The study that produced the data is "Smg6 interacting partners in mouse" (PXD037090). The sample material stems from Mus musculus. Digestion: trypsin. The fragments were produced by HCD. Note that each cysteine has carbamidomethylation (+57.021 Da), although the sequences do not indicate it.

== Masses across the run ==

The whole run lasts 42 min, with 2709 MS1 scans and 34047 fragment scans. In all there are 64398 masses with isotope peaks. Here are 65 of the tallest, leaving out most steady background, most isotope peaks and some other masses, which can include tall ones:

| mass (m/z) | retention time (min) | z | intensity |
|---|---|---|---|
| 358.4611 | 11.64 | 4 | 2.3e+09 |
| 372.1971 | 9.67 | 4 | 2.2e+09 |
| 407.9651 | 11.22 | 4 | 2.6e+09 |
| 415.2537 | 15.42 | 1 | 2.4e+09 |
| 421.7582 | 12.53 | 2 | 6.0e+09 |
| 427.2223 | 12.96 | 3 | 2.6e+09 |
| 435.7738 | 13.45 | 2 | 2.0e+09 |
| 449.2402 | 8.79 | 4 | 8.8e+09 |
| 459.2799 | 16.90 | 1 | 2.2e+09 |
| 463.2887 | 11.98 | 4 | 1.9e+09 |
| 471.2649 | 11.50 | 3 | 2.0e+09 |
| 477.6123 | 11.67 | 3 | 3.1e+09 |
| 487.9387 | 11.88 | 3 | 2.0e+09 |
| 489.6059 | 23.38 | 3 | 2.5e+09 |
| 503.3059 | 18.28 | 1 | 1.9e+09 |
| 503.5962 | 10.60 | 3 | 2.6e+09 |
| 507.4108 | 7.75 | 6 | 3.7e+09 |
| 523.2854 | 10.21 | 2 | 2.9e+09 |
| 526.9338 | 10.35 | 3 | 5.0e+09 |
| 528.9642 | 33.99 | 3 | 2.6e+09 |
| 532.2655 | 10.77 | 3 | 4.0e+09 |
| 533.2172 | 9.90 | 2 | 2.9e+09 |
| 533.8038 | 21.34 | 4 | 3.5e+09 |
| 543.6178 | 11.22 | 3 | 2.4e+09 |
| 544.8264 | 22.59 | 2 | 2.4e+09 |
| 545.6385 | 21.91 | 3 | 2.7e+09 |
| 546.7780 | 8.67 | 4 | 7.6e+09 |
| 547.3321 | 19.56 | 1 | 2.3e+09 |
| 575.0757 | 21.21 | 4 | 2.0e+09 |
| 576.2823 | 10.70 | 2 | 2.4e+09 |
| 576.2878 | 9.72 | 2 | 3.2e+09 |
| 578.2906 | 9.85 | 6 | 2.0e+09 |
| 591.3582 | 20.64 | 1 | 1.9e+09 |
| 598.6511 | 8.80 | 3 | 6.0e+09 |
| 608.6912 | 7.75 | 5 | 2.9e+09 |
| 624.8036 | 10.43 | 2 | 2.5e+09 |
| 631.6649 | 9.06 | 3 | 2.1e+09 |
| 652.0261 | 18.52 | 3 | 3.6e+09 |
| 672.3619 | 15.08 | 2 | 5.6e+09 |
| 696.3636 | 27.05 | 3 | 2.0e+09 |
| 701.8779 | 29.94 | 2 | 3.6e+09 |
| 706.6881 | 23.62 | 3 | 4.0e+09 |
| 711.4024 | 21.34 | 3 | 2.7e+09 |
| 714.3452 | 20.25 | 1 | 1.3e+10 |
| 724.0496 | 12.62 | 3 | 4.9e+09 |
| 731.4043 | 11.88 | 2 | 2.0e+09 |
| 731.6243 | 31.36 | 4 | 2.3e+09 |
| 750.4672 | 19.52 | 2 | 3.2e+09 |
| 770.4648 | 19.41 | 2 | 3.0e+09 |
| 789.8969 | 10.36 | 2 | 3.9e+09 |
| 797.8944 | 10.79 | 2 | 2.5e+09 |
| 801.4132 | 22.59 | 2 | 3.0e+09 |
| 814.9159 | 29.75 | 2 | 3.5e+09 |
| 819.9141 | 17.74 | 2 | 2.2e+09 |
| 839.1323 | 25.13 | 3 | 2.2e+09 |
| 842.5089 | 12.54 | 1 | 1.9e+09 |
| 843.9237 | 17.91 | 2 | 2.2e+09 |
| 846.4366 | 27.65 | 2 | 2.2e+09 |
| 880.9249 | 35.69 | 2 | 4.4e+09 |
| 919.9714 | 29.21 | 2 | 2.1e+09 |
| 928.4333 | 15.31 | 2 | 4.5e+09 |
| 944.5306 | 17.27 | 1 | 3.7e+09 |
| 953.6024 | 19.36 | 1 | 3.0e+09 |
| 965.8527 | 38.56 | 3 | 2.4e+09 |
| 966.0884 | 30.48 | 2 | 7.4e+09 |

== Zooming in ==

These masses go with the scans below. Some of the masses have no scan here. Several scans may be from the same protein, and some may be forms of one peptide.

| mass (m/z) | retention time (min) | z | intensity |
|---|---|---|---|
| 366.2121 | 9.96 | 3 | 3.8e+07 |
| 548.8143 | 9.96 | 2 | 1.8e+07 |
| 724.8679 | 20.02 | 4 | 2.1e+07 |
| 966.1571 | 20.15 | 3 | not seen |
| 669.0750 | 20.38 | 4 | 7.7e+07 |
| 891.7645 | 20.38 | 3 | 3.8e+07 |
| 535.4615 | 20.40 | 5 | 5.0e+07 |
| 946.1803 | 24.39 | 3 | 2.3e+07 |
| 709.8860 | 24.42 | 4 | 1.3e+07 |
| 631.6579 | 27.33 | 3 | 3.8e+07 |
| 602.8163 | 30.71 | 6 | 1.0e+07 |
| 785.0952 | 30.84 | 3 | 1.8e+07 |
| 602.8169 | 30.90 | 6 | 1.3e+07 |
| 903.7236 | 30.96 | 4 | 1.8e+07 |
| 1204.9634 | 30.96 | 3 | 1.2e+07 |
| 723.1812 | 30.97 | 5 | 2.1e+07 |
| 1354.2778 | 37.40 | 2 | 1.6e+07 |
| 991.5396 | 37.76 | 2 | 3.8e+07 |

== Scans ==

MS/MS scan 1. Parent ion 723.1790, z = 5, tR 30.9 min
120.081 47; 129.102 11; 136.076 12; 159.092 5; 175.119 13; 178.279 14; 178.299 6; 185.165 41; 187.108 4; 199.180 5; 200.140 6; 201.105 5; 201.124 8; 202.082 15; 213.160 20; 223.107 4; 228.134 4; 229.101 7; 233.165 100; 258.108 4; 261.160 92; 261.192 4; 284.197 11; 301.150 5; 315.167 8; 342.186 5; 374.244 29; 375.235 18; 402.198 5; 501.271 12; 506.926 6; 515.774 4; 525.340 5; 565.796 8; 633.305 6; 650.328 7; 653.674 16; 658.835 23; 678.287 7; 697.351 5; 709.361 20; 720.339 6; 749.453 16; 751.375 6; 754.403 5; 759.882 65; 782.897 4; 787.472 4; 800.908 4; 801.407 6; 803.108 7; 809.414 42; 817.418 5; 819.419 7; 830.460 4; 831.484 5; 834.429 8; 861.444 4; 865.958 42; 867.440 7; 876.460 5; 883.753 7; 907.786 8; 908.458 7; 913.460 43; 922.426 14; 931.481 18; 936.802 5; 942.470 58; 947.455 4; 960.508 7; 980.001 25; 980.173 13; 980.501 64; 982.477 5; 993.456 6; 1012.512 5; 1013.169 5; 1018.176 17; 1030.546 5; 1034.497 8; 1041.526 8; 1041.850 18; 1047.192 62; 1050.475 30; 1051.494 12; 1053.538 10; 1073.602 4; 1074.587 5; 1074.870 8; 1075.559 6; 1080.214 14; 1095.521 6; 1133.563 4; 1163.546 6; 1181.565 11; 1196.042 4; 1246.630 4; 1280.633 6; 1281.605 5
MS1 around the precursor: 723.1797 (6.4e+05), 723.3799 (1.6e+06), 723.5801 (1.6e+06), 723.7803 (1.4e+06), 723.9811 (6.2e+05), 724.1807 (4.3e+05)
Fragment annotation: y1 +R (175.12) | y6 (749.45) | y6 2+ (375.24) | y8 2+ +HD (501.27) | y9 2+ +E (565.80) | y10 2+ +W (658.84) | y11 2+ +T (709.36) | y12 2+ +T (759.88) | y12 3+ (506.93) | y13 2+ +V (809.41) | y14 2+ +L (865.96) | y15 2+ +M (931.48) | y16 2+ +P (980.00) | y16 3+ (653.67) | y17 2+ +F (1053.54) | y22 3+ (913.46) | y23 3+ +S (942.47) | y24 3+ +L (980.17) | y25 3+ +N (1018.18) | y26 3+ +S (1047.19) | y27 3+ +V (1080.21) | b2 +IF (261.16) | b3 +L (374.24) | b7 (787.47) | y10-NH3 2+ (650.33) | y12-NH3 2+ (751.38) | y13-NH3 2+ (800.91) | a2 (233.17) | internal LV-CO (185.17) | internal VS (187.11) | internal NL-CO (200.14) | internal PM-CO (201.11) | internal LS (201.12) | internal SN (202.08) | internal LV (213.16) | internal NL (228.13) | internal PM (229.10) | internal VSN (301.15) | internal SNL (315.17) | internal PML (342.19) | internal SNLS (402.20) | internal PTRYD (633.31) | immonium F (120.08) | immonium Y (136.08) | immonium W (159.09) | y13-NH3 2+ isotope (801.41)
Best match: IFLVSNLSPTRYDFPMLVTTWEHDLPAHRR
Probability: 99%
Lower-ranked matches: none
Source protein: Immunity related GTPase cinema (Irgc, D3Z720)

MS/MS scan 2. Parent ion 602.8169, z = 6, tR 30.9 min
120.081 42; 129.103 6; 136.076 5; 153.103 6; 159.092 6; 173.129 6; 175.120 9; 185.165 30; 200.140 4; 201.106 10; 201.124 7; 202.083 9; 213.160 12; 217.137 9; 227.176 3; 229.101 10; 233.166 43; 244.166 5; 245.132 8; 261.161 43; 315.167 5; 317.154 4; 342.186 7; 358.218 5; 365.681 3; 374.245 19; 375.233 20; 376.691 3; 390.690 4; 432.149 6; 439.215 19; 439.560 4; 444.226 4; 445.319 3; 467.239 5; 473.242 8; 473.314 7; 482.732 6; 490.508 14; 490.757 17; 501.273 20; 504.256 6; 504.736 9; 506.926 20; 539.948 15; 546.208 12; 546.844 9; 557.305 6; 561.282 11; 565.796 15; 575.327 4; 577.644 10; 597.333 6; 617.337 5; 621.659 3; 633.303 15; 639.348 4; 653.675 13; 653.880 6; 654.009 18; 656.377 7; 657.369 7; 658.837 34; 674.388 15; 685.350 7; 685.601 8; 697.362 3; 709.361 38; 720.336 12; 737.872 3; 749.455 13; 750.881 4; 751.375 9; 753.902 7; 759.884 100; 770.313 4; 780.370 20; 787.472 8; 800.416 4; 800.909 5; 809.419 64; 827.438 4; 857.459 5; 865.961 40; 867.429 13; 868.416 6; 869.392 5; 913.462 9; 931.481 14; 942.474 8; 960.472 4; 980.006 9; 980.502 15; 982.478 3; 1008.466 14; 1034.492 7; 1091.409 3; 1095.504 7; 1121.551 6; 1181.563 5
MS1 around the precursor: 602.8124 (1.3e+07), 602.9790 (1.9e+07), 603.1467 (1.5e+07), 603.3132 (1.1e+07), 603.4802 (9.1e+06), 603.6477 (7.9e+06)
Same neutral mass as scan 1, at another charge and at about the same time. Recurring here: that scan's y12 3+, y13 2+, y14 2+, y15 2+, y16 2+, y16 3+, y22 3+ and y23 3+.
Fragment annotation: y1 +R (175.12) | y6 (749.46) | y6 2+ (375.23) | y8 2+ +HD (501.27) | y9 2+ +E (565.80) | y10 2+ +W (658.84) | y10 3+ (439.56) | y11 2+ +T (709.36) | y11 3+ (473.24) | y12 2+ +T (759.88) | y12 3+ (506.93) | y13 2+ +V (809.42) | y13 3+ (539.95) | y14 2+ +L (865.96) | y14 3+ (577.64) | y15 2+ +M (931.48) | y16 2+ +P (980.01) | y16 3+ (653.68) | y22 3+ (913.46) | y23 3+ +S (942.47) | b2 +IF (261.16) | b3 +L (374.25) | b4 +V (473.31) | b6 +SN (674.39) | b7 +L (787.47) | b13 2+ (753.90) | b14 2+ +F (827.44) | y12-H2O 2+ (750.88) | y12-NH3 2+ (751.38) | y13-H2O 2+ (800.42) | y13-NH3 2+ (800.91) | b6-H2O (656.38) | b6-NH3 (657.37) | a2 (233.17) | a4 (445.32) | internal LS-CO (173.13) | internal LV-CO (185.17) | internal PM-CO (201.11) | internal LS (201.12) | internal SN (202.08) | internal LV (213.16) | internal ML-CO (217.14) | internal PM (229.10) | internal ML (245.13) | internal SNL (315.17) | internal PML (342.19) | internal PTRYD (633.30) | internal PTRYDF (780.37) | immonium F (120.08) | immonium Y (136.08) | immonium W (159.09) | y16 3+ isotope (654.01) | y16 2+ isotope (980.50)
Best match: IFLVSNLSPTRYDFPMLVTTWEHDLPAHRR
Probability: 99%
Lower-ranked matches: none
Source protein: Immunity related GTPase cinema (Irgc, D3Z720)

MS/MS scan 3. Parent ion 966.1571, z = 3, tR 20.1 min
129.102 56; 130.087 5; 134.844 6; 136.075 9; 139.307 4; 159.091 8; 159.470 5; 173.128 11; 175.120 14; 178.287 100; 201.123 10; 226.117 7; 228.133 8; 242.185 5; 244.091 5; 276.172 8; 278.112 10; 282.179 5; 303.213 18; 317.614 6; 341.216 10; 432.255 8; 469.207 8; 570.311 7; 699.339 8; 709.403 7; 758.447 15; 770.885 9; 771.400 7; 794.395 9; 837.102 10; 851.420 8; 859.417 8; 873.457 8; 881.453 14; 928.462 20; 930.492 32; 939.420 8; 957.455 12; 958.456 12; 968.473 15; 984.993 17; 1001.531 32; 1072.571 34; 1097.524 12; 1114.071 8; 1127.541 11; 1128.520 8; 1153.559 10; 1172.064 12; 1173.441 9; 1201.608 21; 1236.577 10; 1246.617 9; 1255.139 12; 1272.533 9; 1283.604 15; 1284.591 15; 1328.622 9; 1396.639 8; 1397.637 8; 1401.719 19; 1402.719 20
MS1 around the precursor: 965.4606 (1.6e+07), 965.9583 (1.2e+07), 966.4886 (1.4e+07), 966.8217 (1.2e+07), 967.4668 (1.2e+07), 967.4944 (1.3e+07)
Fragment annotation: y1 +R (175.12) | y2 +K (303.21) | y3 +E (432.26) | y6 +NLV (758.45) | y7 +D (873.46) | y8 +G (930.49) | y9 +A (1001.53) | y10 +A (1072.57) | y11 +E (1201.61) | y13 +SL (1401.72) | y19 2+ (984.99) | b2 +IK (242.19) | b8 (928.46) | b10 +PQ (1153.56) | b13 +GGE (1396.64) | y24-H2O 2+ (1283.60) | internal GGE (244.09) | b13 isotope (1397.64) | y13 isotope (1402.72)
Best match: IKALEEDEPQGGEVSLEAAGDNLVEKR
Probability: 99%
Lower-ranked matches: none
Source protein: Immunity related GTPase cinema (Irgc, D3Z720)

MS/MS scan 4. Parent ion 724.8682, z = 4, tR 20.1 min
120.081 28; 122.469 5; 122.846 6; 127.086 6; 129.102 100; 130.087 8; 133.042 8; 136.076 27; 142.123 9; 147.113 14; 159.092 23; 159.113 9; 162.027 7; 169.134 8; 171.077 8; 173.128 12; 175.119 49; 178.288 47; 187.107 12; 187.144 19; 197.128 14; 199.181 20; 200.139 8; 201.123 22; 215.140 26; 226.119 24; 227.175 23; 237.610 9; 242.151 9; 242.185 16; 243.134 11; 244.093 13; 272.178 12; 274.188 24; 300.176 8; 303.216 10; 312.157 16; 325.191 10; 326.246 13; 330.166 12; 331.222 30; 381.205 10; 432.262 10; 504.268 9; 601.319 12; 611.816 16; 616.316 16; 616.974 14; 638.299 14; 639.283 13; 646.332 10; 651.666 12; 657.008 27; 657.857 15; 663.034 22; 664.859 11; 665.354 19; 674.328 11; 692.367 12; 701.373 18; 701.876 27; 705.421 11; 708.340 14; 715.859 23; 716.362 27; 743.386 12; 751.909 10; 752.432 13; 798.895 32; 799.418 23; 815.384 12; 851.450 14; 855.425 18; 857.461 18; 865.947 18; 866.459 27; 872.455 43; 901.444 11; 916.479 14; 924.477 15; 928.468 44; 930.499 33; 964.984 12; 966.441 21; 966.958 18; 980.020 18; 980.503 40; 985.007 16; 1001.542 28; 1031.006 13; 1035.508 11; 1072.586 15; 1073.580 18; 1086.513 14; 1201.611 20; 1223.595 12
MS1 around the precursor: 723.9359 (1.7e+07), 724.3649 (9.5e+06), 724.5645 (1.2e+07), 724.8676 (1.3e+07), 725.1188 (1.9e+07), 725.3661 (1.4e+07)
Same neutral mass as scan 3, in a different charge state and at about the same time. Recurring here: scan 3's y1, y2, y3, y8, y9, y10, y11 and y19 2+.
Fragment annotation: y1 +R (175.12) | y2 +K (303.22) | y3 +E (432.26) | y8 (930.50) | y9 +A (1001.54) | y10 +A (1072.59) | y11 +E (1201.61) | y11 2+ (601.32) | y12 2+ +L (657.86) | y13 2+ +S (701.37) | y17 2+ (872.46) | y19 2+ +PQ (985.01) | y19 3+ (657.01) | b2 +IK (242.19) | b7 (799.42) | b8 +E (928.47) | y13-H2O 2+ (692.37) | internal GGE (244.09) | internal SLE-H2O (312.16) | internal SLE (330.17) | y13 2+ isotope (701.88) | y10 isotope (1073.58)
Best match: IKALEEDEPQGGEVSLEAAGDNLVEKR
Probability: 99%
Lower-ranked matches: none
Source protein: Immunity related GTPase cinema (Irgc, D3Z720)

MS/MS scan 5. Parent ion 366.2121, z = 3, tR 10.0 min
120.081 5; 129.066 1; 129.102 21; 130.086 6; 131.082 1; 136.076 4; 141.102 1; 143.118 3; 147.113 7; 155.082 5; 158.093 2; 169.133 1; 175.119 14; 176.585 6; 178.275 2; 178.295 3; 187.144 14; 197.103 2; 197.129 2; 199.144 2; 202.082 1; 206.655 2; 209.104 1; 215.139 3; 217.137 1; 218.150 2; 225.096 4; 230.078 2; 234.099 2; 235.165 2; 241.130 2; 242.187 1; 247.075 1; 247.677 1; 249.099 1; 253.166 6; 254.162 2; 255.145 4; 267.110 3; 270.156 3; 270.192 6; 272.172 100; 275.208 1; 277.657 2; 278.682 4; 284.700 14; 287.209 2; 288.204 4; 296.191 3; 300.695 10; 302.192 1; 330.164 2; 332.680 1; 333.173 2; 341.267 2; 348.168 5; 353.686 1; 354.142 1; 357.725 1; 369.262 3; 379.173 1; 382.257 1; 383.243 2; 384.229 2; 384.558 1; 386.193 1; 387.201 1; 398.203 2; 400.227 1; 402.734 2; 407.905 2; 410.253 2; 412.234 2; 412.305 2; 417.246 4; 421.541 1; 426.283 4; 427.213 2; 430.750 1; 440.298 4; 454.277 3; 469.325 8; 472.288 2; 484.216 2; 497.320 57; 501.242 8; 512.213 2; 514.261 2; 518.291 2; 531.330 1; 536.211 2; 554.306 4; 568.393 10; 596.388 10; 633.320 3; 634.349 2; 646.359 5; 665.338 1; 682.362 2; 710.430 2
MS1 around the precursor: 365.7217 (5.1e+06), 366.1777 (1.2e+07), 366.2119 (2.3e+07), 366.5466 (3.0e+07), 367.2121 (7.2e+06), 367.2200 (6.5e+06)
Fragment annotation: y1 +R (175.12) | y2 +P (272.17) | y3 +D (387.20) | y4 +N (501.24) | b2 +LR (270.19) | b3 +V (369.26) | b4 +A (440.30) | b5 +G (497.32) | b6 +V (596.39) | b7 +N (710.43) | y1-NH3 (158.09) | y2-H2O (254.16) | y2-NH3 (255.15) | y4-NH3 (484.22) | b2-NH3 (253.17) | a3 (341.27) | a4 (412.31) | a5 (469.33) | a6 (568.39) | internal AG (129.07) | internal ND-CO (202.08) | internal ND (230.08)
Best match: LRVAGVNDPR
Probability: 99%
Lower-ranked matches: none
Source protein: Immunity related GTPase cinema (Irgc, D3Z720)

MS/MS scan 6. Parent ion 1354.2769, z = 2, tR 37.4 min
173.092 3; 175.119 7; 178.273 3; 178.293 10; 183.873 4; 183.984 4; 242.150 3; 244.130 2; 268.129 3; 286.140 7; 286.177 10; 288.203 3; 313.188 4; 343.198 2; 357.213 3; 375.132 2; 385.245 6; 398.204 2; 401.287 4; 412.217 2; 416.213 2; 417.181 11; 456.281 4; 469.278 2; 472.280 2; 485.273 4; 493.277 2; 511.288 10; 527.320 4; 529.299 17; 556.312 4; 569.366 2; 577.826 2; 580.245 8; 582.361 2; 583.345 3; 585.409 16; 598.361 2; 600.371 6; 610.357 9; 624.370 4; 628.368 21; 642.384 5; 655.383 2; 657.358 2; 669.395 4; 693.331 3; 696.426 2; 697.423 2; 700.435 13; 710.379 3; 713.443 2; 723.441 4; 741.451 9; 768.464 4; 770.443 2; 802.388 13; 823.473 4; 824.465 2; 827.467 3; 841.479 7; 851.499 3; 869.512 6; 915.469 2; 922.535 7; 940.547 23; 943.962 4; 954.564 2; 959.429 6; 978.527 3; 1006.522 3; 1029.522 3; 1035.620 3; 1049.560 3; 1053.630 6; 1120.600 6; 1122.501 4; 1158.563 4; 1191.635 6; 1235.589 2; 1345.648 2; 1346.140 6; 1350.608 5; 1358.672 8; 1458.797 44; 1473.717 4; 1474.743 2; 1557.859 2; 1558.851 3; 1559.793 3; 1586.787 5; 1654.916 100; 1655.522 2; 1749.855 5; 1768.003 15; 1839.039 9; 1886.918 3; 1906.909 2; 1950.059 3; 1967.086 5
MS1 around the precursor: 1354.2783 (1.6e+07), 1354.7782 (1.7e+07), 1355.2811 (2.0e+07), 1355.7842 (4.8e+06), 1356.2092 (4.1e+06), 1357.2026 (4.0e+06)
Fragment annotation: y1 +R (175.12) | y2 +I (288.20) | y3 +L (401.29) | y5 +AL (585.41) | y6 +D (700.44) | y8 +YD (978.53) | y9 +A (1049.56) | y10 +A (1120.60) | y11 +A (1191.64) | y14 +PGL (1458.80) | y15 +V (1557.86) | y16 +P (1654.92) | y17 +L (1768.00) | y18 +A (1839.04) | y19 +Q (1967.09) | b2 +TA (173.09) | b3 +L (286.18) | b4 +V (385.25) | b5 +S (472.28) | b6 +G (529.30) | b7 +V (628.37) | b8 +I (741.45) | b9 +Q (869.51) | b10 +A (940.55) | b11 +L (1053.63) | y19-NH3 (1950.06) | b6-H2O (511.29) | b7-H2O (610.36) | b8-H2O (723.44) | b9-H2O (851.50) | b10-H2O (922.54) | b11-H2O (1035.62) | a7 (600.37) | internal IQ (242.15) | internal VSG (244.13) | internal IQA (313.19) | internal VSGV (343.20) | internal LVSG (357.21) | y15 isotope (1558.85)
Best match: TALVSGVIQALPVPGLAAAYDDALLIR
Probability: 99%
Lower-ranked matches: none
Source protein: Immunity related GTPase cinema (Irgc, D3Z720)

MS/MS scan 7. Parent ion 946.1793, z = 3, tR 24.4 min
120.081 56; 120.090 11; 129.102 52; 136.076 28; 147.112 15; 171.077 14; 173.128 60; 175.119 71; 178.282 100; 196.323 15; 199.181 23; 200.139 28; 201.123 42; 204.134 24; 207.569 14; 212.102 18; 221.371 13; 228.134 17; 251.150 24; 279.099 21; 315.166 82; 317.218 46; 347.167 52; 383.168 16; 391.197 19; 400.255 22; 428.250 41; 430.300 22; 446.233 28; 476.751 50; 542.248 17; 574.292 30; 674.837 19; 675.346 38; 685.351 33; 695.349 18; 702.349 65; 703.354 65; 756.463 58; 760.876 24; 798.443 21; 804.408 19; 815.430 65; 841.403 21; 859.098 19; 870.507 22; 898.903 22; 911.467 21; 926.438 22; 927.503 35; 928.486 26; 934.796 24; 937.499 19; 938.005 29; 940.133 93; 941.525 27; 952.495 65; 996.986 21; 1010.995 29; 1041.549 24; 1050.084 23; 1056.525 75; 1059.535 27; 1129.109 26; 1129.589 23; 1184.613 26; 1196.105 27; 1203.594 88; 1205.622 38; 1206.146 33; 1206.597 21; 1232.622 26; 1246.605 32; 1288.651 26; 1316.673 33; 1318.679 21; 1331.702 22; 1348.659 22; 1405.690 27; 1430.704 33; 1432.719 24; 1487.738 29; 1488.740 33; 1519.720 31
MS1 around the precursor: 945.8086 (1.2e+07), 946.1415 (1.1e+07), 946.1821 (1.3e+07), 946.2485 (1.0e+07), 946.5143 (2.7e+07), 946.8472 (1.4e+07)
Fragment annotation: y1 +K (147.11) | y2 +G (204.13) | y3 +L (317.22) | y4 +I (430.30) | y7 +PTQ (756.46) | y8 +N (870.51) | y9 +A (941.53) | y11 +DQ (1184.61) | y12 +F (1331.70) | y13 +T (1432.72) | y17 2+ (937.50) | y19 2+ +PK (1050.08) | b2 +TV (201.12) | b3 +N (315.17) | b4 +I (428.25) | y1-H2O (129.10) | y17-H2O 2+ (928.49) | y19-NH3 2+ (1041.55) | b5-NH3 (574.29) | a2 (173.13) | a4 (400.26) | internal NIY (391.20) | immonium F (120.08) | immonium Y (136.08) | y17 2+ isotope (938.01)
Best match: TVNIYFPKKEALTFDQANPTQILGK
Probability: 99%
Lower-ranked matches: none
Source protein: Phospholipase A-2-activating protein (Plaa, P27612)

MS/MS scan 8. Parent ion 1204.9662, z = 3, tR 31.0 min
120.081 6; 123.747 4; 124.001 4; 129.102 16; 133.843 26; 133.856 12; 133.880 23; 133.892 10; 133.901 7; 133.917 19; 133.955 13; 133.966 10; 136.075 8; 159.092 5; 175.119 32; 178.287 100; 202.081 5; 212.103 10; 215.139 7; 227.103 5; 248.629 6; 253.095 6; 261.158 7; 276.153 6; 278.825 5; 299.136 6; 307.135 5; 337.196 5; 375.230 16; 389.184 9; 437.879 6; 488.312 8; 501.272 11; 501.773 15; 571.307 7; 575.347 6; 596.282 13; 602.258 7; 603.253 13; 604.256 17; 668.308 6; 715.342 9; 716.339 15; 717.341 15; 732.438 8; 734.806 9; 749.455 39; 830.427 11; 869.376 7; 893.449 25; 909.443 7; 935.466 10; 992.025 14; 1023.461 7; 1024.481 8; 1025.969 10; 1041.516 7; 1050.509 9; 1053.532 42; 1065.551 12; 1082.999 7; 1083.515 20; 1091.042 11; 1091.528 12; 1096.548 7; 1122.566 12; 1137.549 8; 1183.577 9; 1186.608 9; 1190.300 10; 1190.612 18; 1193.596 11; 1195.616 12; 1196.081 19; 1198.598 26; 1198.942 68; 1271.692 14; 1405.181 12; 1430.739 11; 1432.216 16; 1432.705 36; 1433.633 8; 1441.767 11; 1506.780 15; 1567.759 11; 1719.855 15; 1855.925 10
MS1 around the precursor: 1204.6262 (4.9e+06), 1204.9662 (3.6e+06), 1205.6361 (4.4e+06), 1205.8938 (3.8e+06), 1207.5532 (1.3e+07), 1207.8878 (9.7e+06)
Fragment annotation: y1 +R (175.12) | y6 (749.46) | y6 2+ (375.23) | y8 2+ +HD (501.27) | y17 2+ (1053.53) | b2 +IF (261.16) | b13 (1506.78) | b24 2+ (1432.22) | y6-NH3 (732.44) | y19-H2O 2+ (1183.58) | parent-H2O 3+ (1198.60) | parent-NH3 3+ (1198.94) | internal TTW (389.18) | immonium F (120.08) | immonium Y (136.08) | immonium W (159.09) | y8 2+ isotope (501.77) | b24 2+ isotope (1432.71)
Best match: IFLVSNLSPTRYDFPMLVTTWEHDLPAHRR with an M+1 precursor
Probability: 60%
Lower-ranked matches: another sequence or form, 40%
Source protein: Immunity related GTPase cinema (Irgc, D3Z720), if the peptide is right

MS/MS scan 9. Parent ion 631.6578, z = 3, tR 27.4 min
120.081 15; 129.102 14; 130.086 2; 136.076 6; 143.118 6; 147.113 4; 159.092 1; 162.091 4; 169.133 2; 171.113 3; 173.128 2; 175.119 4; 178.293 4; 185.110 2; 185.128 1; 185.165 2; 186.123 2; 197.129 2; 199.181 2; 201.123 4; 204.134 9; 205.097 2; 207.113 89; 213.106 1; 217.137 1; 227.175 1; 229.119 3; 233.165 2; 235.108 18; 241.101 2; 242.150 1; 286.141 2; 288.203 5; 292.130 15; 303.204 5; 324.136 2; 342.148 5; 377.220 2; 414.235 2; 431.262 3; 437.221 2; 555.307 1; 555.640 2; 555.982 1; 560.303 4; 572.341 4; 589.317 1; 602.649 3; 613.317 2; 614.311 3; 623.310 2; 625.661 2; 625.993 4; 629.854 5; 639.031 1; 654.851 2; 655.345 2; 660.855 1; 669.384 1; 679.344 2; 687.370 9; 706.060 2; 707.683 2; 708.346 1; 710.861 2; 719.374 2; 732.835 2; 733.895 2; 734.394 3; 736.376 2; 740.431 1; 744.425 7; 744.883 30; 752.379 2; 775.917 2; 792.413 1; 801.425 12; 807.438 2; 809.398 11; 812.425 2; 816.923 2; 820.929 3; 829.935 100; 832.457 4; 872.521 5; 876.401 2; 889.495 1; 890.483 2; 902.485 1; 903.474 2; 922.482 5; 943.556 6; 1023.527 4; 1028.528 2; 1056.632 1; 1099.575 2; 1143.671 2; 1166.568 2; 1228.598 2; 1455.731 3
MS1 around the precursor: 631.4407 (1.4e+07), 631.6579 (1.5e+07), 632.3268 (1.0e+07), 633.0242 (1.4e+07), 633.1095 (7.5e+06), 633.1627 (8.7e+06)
Fragment annotation: y1 +K (147.11) | y2 +G (204.13) | y3 +V (303.20) | y4 +Q (431.26) | y5 +E (560.30) | y7 +LA (744.43) | y8 +K (872.52) | y9 +A (943.56) | y10 +L (1056.63) | y11 +S (1143.67) | y11 2+ (572.34) | y12 2+ +D (629.85) | y13 2+ +D (687.37) | y14 2+ +D (744.88) | y15 2+ +L (801.43) | y16 2+ +G (829.94) | y17 2+ +F (903.47) | y17 3+ (602.65) | b2 +SF (235.11) | b3 +G (292.13) | y1-H2O (129.10) | y1-NH3 (130.09) | y2-H2O (186.12) | y4-NH3 (414.24) | y6-NH3 (614.31) | y14-NH3 2+ (736.38) | y15-H2O 2+ (792.41) | y16-H2O 2+ (820.93) | b12-NH3 2+ (623.31) | a2 (207.11) | parent-H2O 3+ (625.66) | internal GL-CO (143.12) | internal GL (171.11) | internal SL-CO (173.13) | internal LA (185.13) | internal SL (201.12) | internal FG (205.10) | internal LD (229.12) | internal GLD (286.14) | immonium F (120.08) | parent-H2O 3+ isotope (625.99)
Best match: SFGLDDDSLAKLAEQVGK
Probability: 99%
Lower-ranked matches: none
Source protein: Immunity related GTPase cinema (Irgc, D3Z720)

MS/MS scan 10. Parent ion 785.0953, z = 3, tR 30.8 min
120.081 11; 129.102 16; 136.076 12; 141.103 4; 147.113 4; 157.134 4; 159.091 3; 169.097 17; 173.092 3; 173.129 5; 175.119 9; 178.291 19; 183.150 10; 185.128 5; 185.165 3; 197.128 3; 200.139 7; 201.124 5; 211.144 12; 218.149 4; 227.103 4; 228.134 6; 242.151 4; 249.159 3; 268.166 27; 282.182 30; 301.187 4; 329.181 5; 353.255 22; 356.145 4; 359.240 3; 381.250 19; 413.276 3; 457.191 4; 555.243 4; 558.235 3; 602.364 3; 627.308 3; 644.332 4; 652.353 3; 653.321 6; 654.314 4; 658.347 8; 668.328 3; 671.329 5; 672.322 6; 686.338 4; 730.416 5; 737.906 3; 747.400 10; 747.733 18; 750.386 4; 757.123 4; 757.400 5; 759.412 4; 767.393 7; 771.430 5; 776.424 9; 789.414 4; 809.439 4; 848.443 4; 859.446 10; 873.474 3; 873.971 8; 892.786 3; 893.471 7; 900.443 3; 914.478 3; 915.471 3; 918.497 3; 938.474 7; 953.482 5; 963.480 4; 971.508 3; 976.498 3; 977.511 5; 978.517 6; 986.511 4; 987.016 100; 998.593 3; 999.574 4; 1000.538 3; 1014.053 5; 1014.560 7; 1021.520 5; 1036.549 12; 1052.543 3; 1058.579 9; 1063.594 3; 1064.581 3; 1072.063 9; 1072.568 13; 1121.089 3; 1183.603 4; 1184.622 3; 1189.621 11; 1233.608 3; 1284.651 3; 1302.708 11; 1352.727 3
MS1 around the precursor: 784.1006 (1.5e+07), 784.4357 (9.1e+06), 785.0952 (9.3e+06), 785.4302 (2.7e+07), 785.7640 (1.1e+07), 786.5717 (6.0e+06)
Fragment annotation: y1 +R (175.12) | y3 +AL (359.24) | y5 2+ +LE (301.19) | y6 +E (730.42) | y7 +E (859.45) | y9 +AK (1058.58) | y10 +M (1189.62) | y11 +L (1302.71) | y14 2+ +TTI (809.44) | y15 2+ +E (873.97) | y17 2+ +PE (987.02) | y18 2+ +V (1036.55) | y19 2+ +A (1072.06) | y20 3+ +P (747.40) | b2 +LP (211.14) | b3 +A (282.18) | b4 +V (381.25) | b9 (938.47) | y17-NH3 2+ (978.52) | a2 (183.15) | a4 (353.26) | internal PAV (268.17) | internal AKE (329.18) | internal PEE (356.15) | internal PEET (457.19) | internal PEETTI (671.33) | y20 3+ isotope (747.73) | y19 2+ isotope (1072.57)
Best match: LPAVPEETTILMAKEELEALR
Probability: 99%
Lower-ranked matches: none
Source protein: Immunity related GTPase cinema (Irgc, D3Z720)

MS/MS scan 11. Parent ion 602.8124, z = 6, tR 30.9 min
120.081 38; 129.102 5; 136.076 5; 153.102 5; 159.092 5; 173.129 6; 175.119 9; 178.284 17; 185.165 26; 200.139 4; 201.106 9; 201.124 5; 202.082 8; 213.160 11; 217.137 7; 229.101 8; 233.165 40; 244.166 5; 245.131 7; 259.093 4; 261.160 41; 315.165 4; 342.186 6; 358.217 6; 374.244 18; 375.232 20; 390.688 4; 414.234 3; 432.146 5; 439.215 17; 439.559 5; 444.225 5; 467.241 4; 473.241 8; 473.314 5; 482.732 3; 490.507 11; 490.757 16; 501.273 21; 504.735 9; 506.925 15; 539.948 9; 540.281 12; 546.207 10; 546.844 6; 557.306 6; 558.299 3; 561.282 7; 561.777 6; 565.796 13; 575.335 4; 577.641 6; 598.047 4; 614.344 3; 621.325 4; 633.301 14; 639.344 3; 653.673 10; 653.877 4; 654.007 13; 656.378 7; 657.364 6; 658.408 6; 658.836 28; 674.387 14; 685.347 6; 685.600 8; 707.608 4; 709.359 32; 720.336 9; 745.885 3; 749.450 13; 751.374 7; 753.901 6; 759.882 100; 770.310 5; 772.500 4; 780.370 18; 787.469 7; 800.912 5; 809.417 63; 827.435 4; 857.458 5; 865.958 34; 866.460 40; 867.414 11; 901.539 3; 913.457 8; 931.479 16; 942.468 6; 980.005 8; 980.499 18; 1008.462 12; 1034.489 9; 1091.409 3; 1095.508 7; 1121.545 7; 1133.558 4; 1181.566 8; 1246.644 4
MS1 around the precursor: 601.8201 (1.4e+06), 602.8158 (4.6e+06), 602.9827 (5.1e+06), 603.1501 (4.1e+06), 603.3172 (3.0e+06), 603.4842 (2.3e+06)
Same precursor as scan 2 and at about the same time. The peaks in common include scan 2's y13 3+, y14 2+, y14 3+, y15 2+, y16 2+, y16 3+, y22 3+ and y23 3+.
Fragment annotation: y1 +R (175.12) | y6 (749.45) | y6 2+ (375.23) | y8 2+ +HD (501.27) | y9 2+ +E (565.80) | y10 2+ +W (658.84) | y10 3+ (439.56) | y11 2+ +T (709.36) | y11 3+ (473.24) | y12 2+ +T (759.88) | y12 3+ (506.93) | y13 2+ +V (809.42) | y13 3+ (539.95) | y14 2+ +L (865.96) | y14 3+ (577.64) | y15 2+ +M (931.48) | y15 3+ (621.33) | y16 2+ +P (980.01) | y16 3+ (653.67) | y22 3+ (913.46) | y23 3+ +S (942.47) | b2 +IF (261.16) | b3 +L (374.24) | b4 +V (473.31) | b6 +SN (674.39) | b7 +L (787.47) | b13 2+ (753.90) | b14 2+ +F (827.44) | y12-NH3 2+ (751.37) | b6-H2O (656.38) | b6-NH3 (657.36) | a2 (233.17) | internal LS-CO (173.13) | internal LV-CO (185.17) | internal PM-CO (201.11) | internal LS (201.12) | internal SN (202.08) | internal LV (213.16) | internal PM (229.10) | internal FP (245.13) | internal SNL (315.17) | internal PML (342.19) | internal LVSN (414.23) | internal PTRYD (633.30) | internal PTRYDF (780.37) | immonium F (120.08) | immonium Y (136.08) | immonium W (159.09) | y13 3+ isotope (540.28) | y16 3+ isotope (654.01) | y14 2+ isotope (866.46)
Best match: IFLVSNLSPTRYDFPMLVTTWEHDLPAHRR
Probability: 90%
Lower-ranked matches: none
Source protein: Immunity related GTPase cinema (Irgc, D3Z720)

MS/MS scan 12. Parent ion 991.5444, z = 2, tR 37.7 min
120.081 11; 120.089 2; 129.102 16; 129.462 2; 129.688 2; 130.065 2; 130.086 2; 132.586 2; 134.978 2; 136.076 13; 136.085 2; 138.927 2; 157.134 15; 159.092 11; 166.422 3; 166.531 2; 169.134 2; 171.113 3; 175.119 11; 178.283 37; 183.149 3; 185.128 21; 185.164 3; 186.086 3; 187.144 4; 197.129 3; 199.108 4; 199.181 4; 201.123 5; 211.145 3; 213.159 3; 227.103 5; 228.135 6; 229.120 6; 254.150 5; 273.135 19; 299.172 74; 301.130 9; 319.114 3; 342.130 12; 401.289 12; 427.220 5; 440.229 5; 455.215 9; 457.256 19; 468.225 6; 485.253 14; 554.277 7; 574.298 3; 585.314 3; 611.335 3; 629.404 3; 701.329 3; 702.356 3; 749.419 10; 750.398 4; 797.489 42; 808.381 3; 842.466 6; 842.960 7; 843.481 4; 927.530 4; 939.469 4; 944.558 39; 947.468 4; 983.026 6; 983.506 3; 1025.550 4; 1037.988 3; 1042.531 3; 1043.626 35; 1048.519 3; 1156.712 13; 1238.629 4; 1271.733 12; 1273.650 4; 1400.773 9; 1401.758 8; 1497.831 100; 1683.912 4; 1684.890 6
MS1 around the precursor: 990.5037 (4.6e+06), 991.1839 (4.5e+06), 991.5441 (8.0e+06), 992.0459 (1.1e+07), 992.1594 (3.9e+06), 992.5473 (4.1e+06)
Fragment annotation: y1 +R (175.12) | y3 +IL (401.29) | y5 +LD (629.40) | y7 +PA (797.49) | y8 +F (944.56) | y9 +V (1043.63) | y10 +I (1156.71) | y11 +D (1271.73) | y12 +E (1400.77) | y13 +P (1497.83) | y13 2+ (749.42) | y14 +W (1683.91) | y14 2+ (842.47) | b2 +AI (185.13) | b3 +N (299.17) | b4 +W (485.25) | y8-NH3 (927.53) | b4-NH3 (468.23) | a2 (157.13) | a4 (457.26) | parent-NH3 2+ (983.03) | internal IV-CO (185.16) | internal PE-CO (199.11) | internal DI-CO (201.12) | internal IV (213.16) | internal PE (227.10) | internal IN (228.14) | internal DI (229.12) | internal NW-CO (273.14) | internal NW (301.13) | internal PED (342.13) | internal PEDI (455.22) | immonium F (120.08) | immonium W (159.09) | y14 2+ isotope (842.96)
Best match: AINWPEDIVFPALDILR
Probability: 99%
Lower-ranked matches: none
Source protein: Phospholipase A-2-activating protein (Plaa, P27612)

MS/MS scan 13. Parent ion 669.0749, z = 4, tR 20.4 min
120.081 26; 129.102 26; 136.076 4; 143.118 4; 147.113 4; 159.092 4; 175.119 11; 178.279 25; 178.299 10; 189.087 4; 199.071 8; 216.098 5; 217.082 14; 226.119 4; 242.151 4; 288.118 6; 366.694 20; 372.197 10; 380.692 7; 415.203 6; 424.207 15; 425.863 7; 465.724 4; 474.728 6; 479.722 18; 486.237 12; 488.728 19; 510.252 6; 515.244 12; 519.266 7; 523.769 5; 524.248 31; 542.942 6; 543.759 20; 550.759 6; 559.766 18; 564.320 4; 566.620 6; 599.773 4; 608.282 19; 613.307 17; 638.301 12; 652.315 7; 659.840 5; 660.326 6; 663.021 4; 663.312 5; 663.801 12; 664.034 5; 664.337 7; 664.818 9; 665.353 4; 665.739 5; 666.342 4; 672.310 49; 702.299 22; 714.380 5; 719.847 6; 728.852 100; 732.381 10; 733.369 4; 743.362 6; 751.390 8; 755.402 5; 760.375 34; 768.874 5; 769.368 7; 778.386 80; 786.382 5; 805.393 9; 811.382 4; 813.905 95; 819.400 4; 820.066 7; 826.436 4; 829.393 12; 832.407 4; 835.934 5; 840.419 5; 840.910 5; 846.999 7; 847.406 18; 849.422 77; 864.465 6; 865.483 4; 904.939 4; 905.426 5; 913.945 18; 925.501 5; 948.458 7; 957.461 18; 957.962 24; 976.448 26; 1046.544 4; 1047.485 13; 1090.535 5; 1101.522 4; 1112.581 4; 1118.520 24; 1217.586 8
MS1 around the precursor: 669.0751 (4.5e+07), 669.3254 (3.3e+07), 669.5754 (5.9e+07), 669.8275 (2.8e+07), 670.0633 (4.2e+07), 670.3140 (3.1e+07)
Fragment annotation: y1 +R (175.12) | y5 (702.30) | y8 2+ +IRD (543.76) | y9 2+ +E (608.28) | y10 2+ +Q (672.31) | y11 2+ +L (728.85) | y11 3+ (486.24) | y12 2+ +V (778.39) | y12 3+ (519.27) | y13 2+ +A (813.91) | y13 3+ (542.94) | y14 2+ +A (849.42) | y14 3+ (566.62) | y15 2+ +E (913.95) | y16 2+ +S (957.46) | y21 3+ (820.07) | b2 +SQ (216.10) | b3 +R (372.20) | b6 +PSG (613.31) | b7 +F (760.38) | b7 2+ (380.69) | b8 +S (847.41) | b8 2+ (424.21) | b9 +E (976.45) | b9 2+ (488.73) | b10 +A (1047.49) | b10 2+ (524.25) | b11 +A (1118.52) | b11 2+ (559.77) | b12 +V (1217.59) | y9-NH3 2+ (599.77) | y10-NH3 2+ (663.80) | y11-H2O 2+ (719.85) | y13-NH3 2+ (805.39) | y14-H2O 2+ (840.42) | y14-NH3 2+ (840.91) | y15-H2O 2+ (904.94) | y15-NH3 2+ (905.43) | y16-H2O 2+ (948.46) | b2-NH3 (199.07) | b8-H2O (829.39) | b8-H2O 2+ (415.20) | b9-H2O 2+ (479.72) | b10-H2O 2+ (515.24) | b11-H2O 2+ (550.76) | a7 (732.38) | a11 (1090.54) | parent-NH3 4+ (664.82) | internal SE-CO (189.09) | internal SE (217.08) | internal LQ (242.15) | internal SEA (288.12) | immonium F (120.08) | y16 2+ isotope (957.96)
Best match: SQRPSGFSEAAVLQEIRDHCTER
Probability: 99%
Lower-ranked matches: none
Source protein: Immunity related GTPase cinema (Irgc, D3Z720)

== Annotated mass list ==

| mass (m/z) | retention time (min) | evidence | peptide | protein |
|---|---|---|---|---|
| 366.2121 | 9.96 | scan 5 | LRVAGVNDPR | Irgc |
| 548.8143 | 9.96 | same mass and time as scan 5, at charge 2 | LRVAGVNDPR | Irgc |
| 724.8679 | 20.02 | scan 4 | IKALEEDEPQGGEVSLEAAGDNLVEKR | Irgc |
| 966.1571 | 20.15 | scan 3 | IKALEEDEPQGGEVSLEAAGDNLVEKR | Irgc |
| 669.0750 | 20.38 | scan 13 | SQRPSGFSEAAVLQEIRDHCTER | Irgc |
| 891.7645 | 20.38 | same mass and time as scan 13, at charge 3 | SQRPSGFSEAAVLQEIRDHCTER | Irgc |
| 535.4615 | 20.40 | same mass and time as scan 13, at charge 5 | SQRPSGFSEAAVLQEIRDHCTER | Irgc |
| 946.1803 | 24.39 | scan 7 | TVNIYFPKKEALTFDQANPTQILGK | Plaa |
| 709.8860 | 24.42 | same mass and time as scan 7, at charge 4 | TVNIYFPKKEALTFDQANPTQILGK | Plaa |
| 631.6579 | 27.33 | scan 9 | SFGLDDDSLAKLAEQVGK | Irgc |
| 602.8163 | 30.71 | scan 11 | IFLVSNLSPTRYDFPMLVTTWEHDLPAHRR | Irgc |
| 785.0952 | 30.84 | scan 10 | LPAVPEETTILMAKEELEALR | Irgc |
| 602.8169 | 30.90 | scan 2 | IFLVSNLSPTRYDFPMLVTTWEHDLPAHRR | Irgc |
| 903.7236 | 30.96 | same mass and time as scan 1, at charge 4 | IFLVSNLSPTRYDFPMLVTTWEHDLPAHRR | Irgc |
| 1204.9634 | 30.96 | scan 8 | IFLVSNLSPTRYDFPMLVTTWEHDLPAHRR with an M+1 precursor (uncertain) | Irgc, if the peptide is right |
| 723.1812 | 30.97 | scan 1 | IFLVSNLSPTRYDFPMLVTTWEHDLPAHRR | Irgc |
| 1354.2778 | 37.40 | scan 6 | TALVSGVIQALPVPGLAAAYDDALLIR | Irgc |
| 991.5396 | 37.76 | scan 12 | AINWPEDIVFPALDILR | Plaa |

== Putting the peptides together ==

- Scans 1, 2, 3, 4, 5, 6, 9, 10, 11 and 13: 7 peptides of Immunity related GTPase cinema (Irgc, D3Z720). These scans cover residues 6-26, 177-239, 268-294, 302-319 and 399-425 of its 463 residues. Scan 8 may belong here too.
- Scans 7 and 12: 2 peptides of Phospholipase A-2-activating protein (Plaa, P27612). These scans cover residues 530-554 and 602-618 of its 794 residues.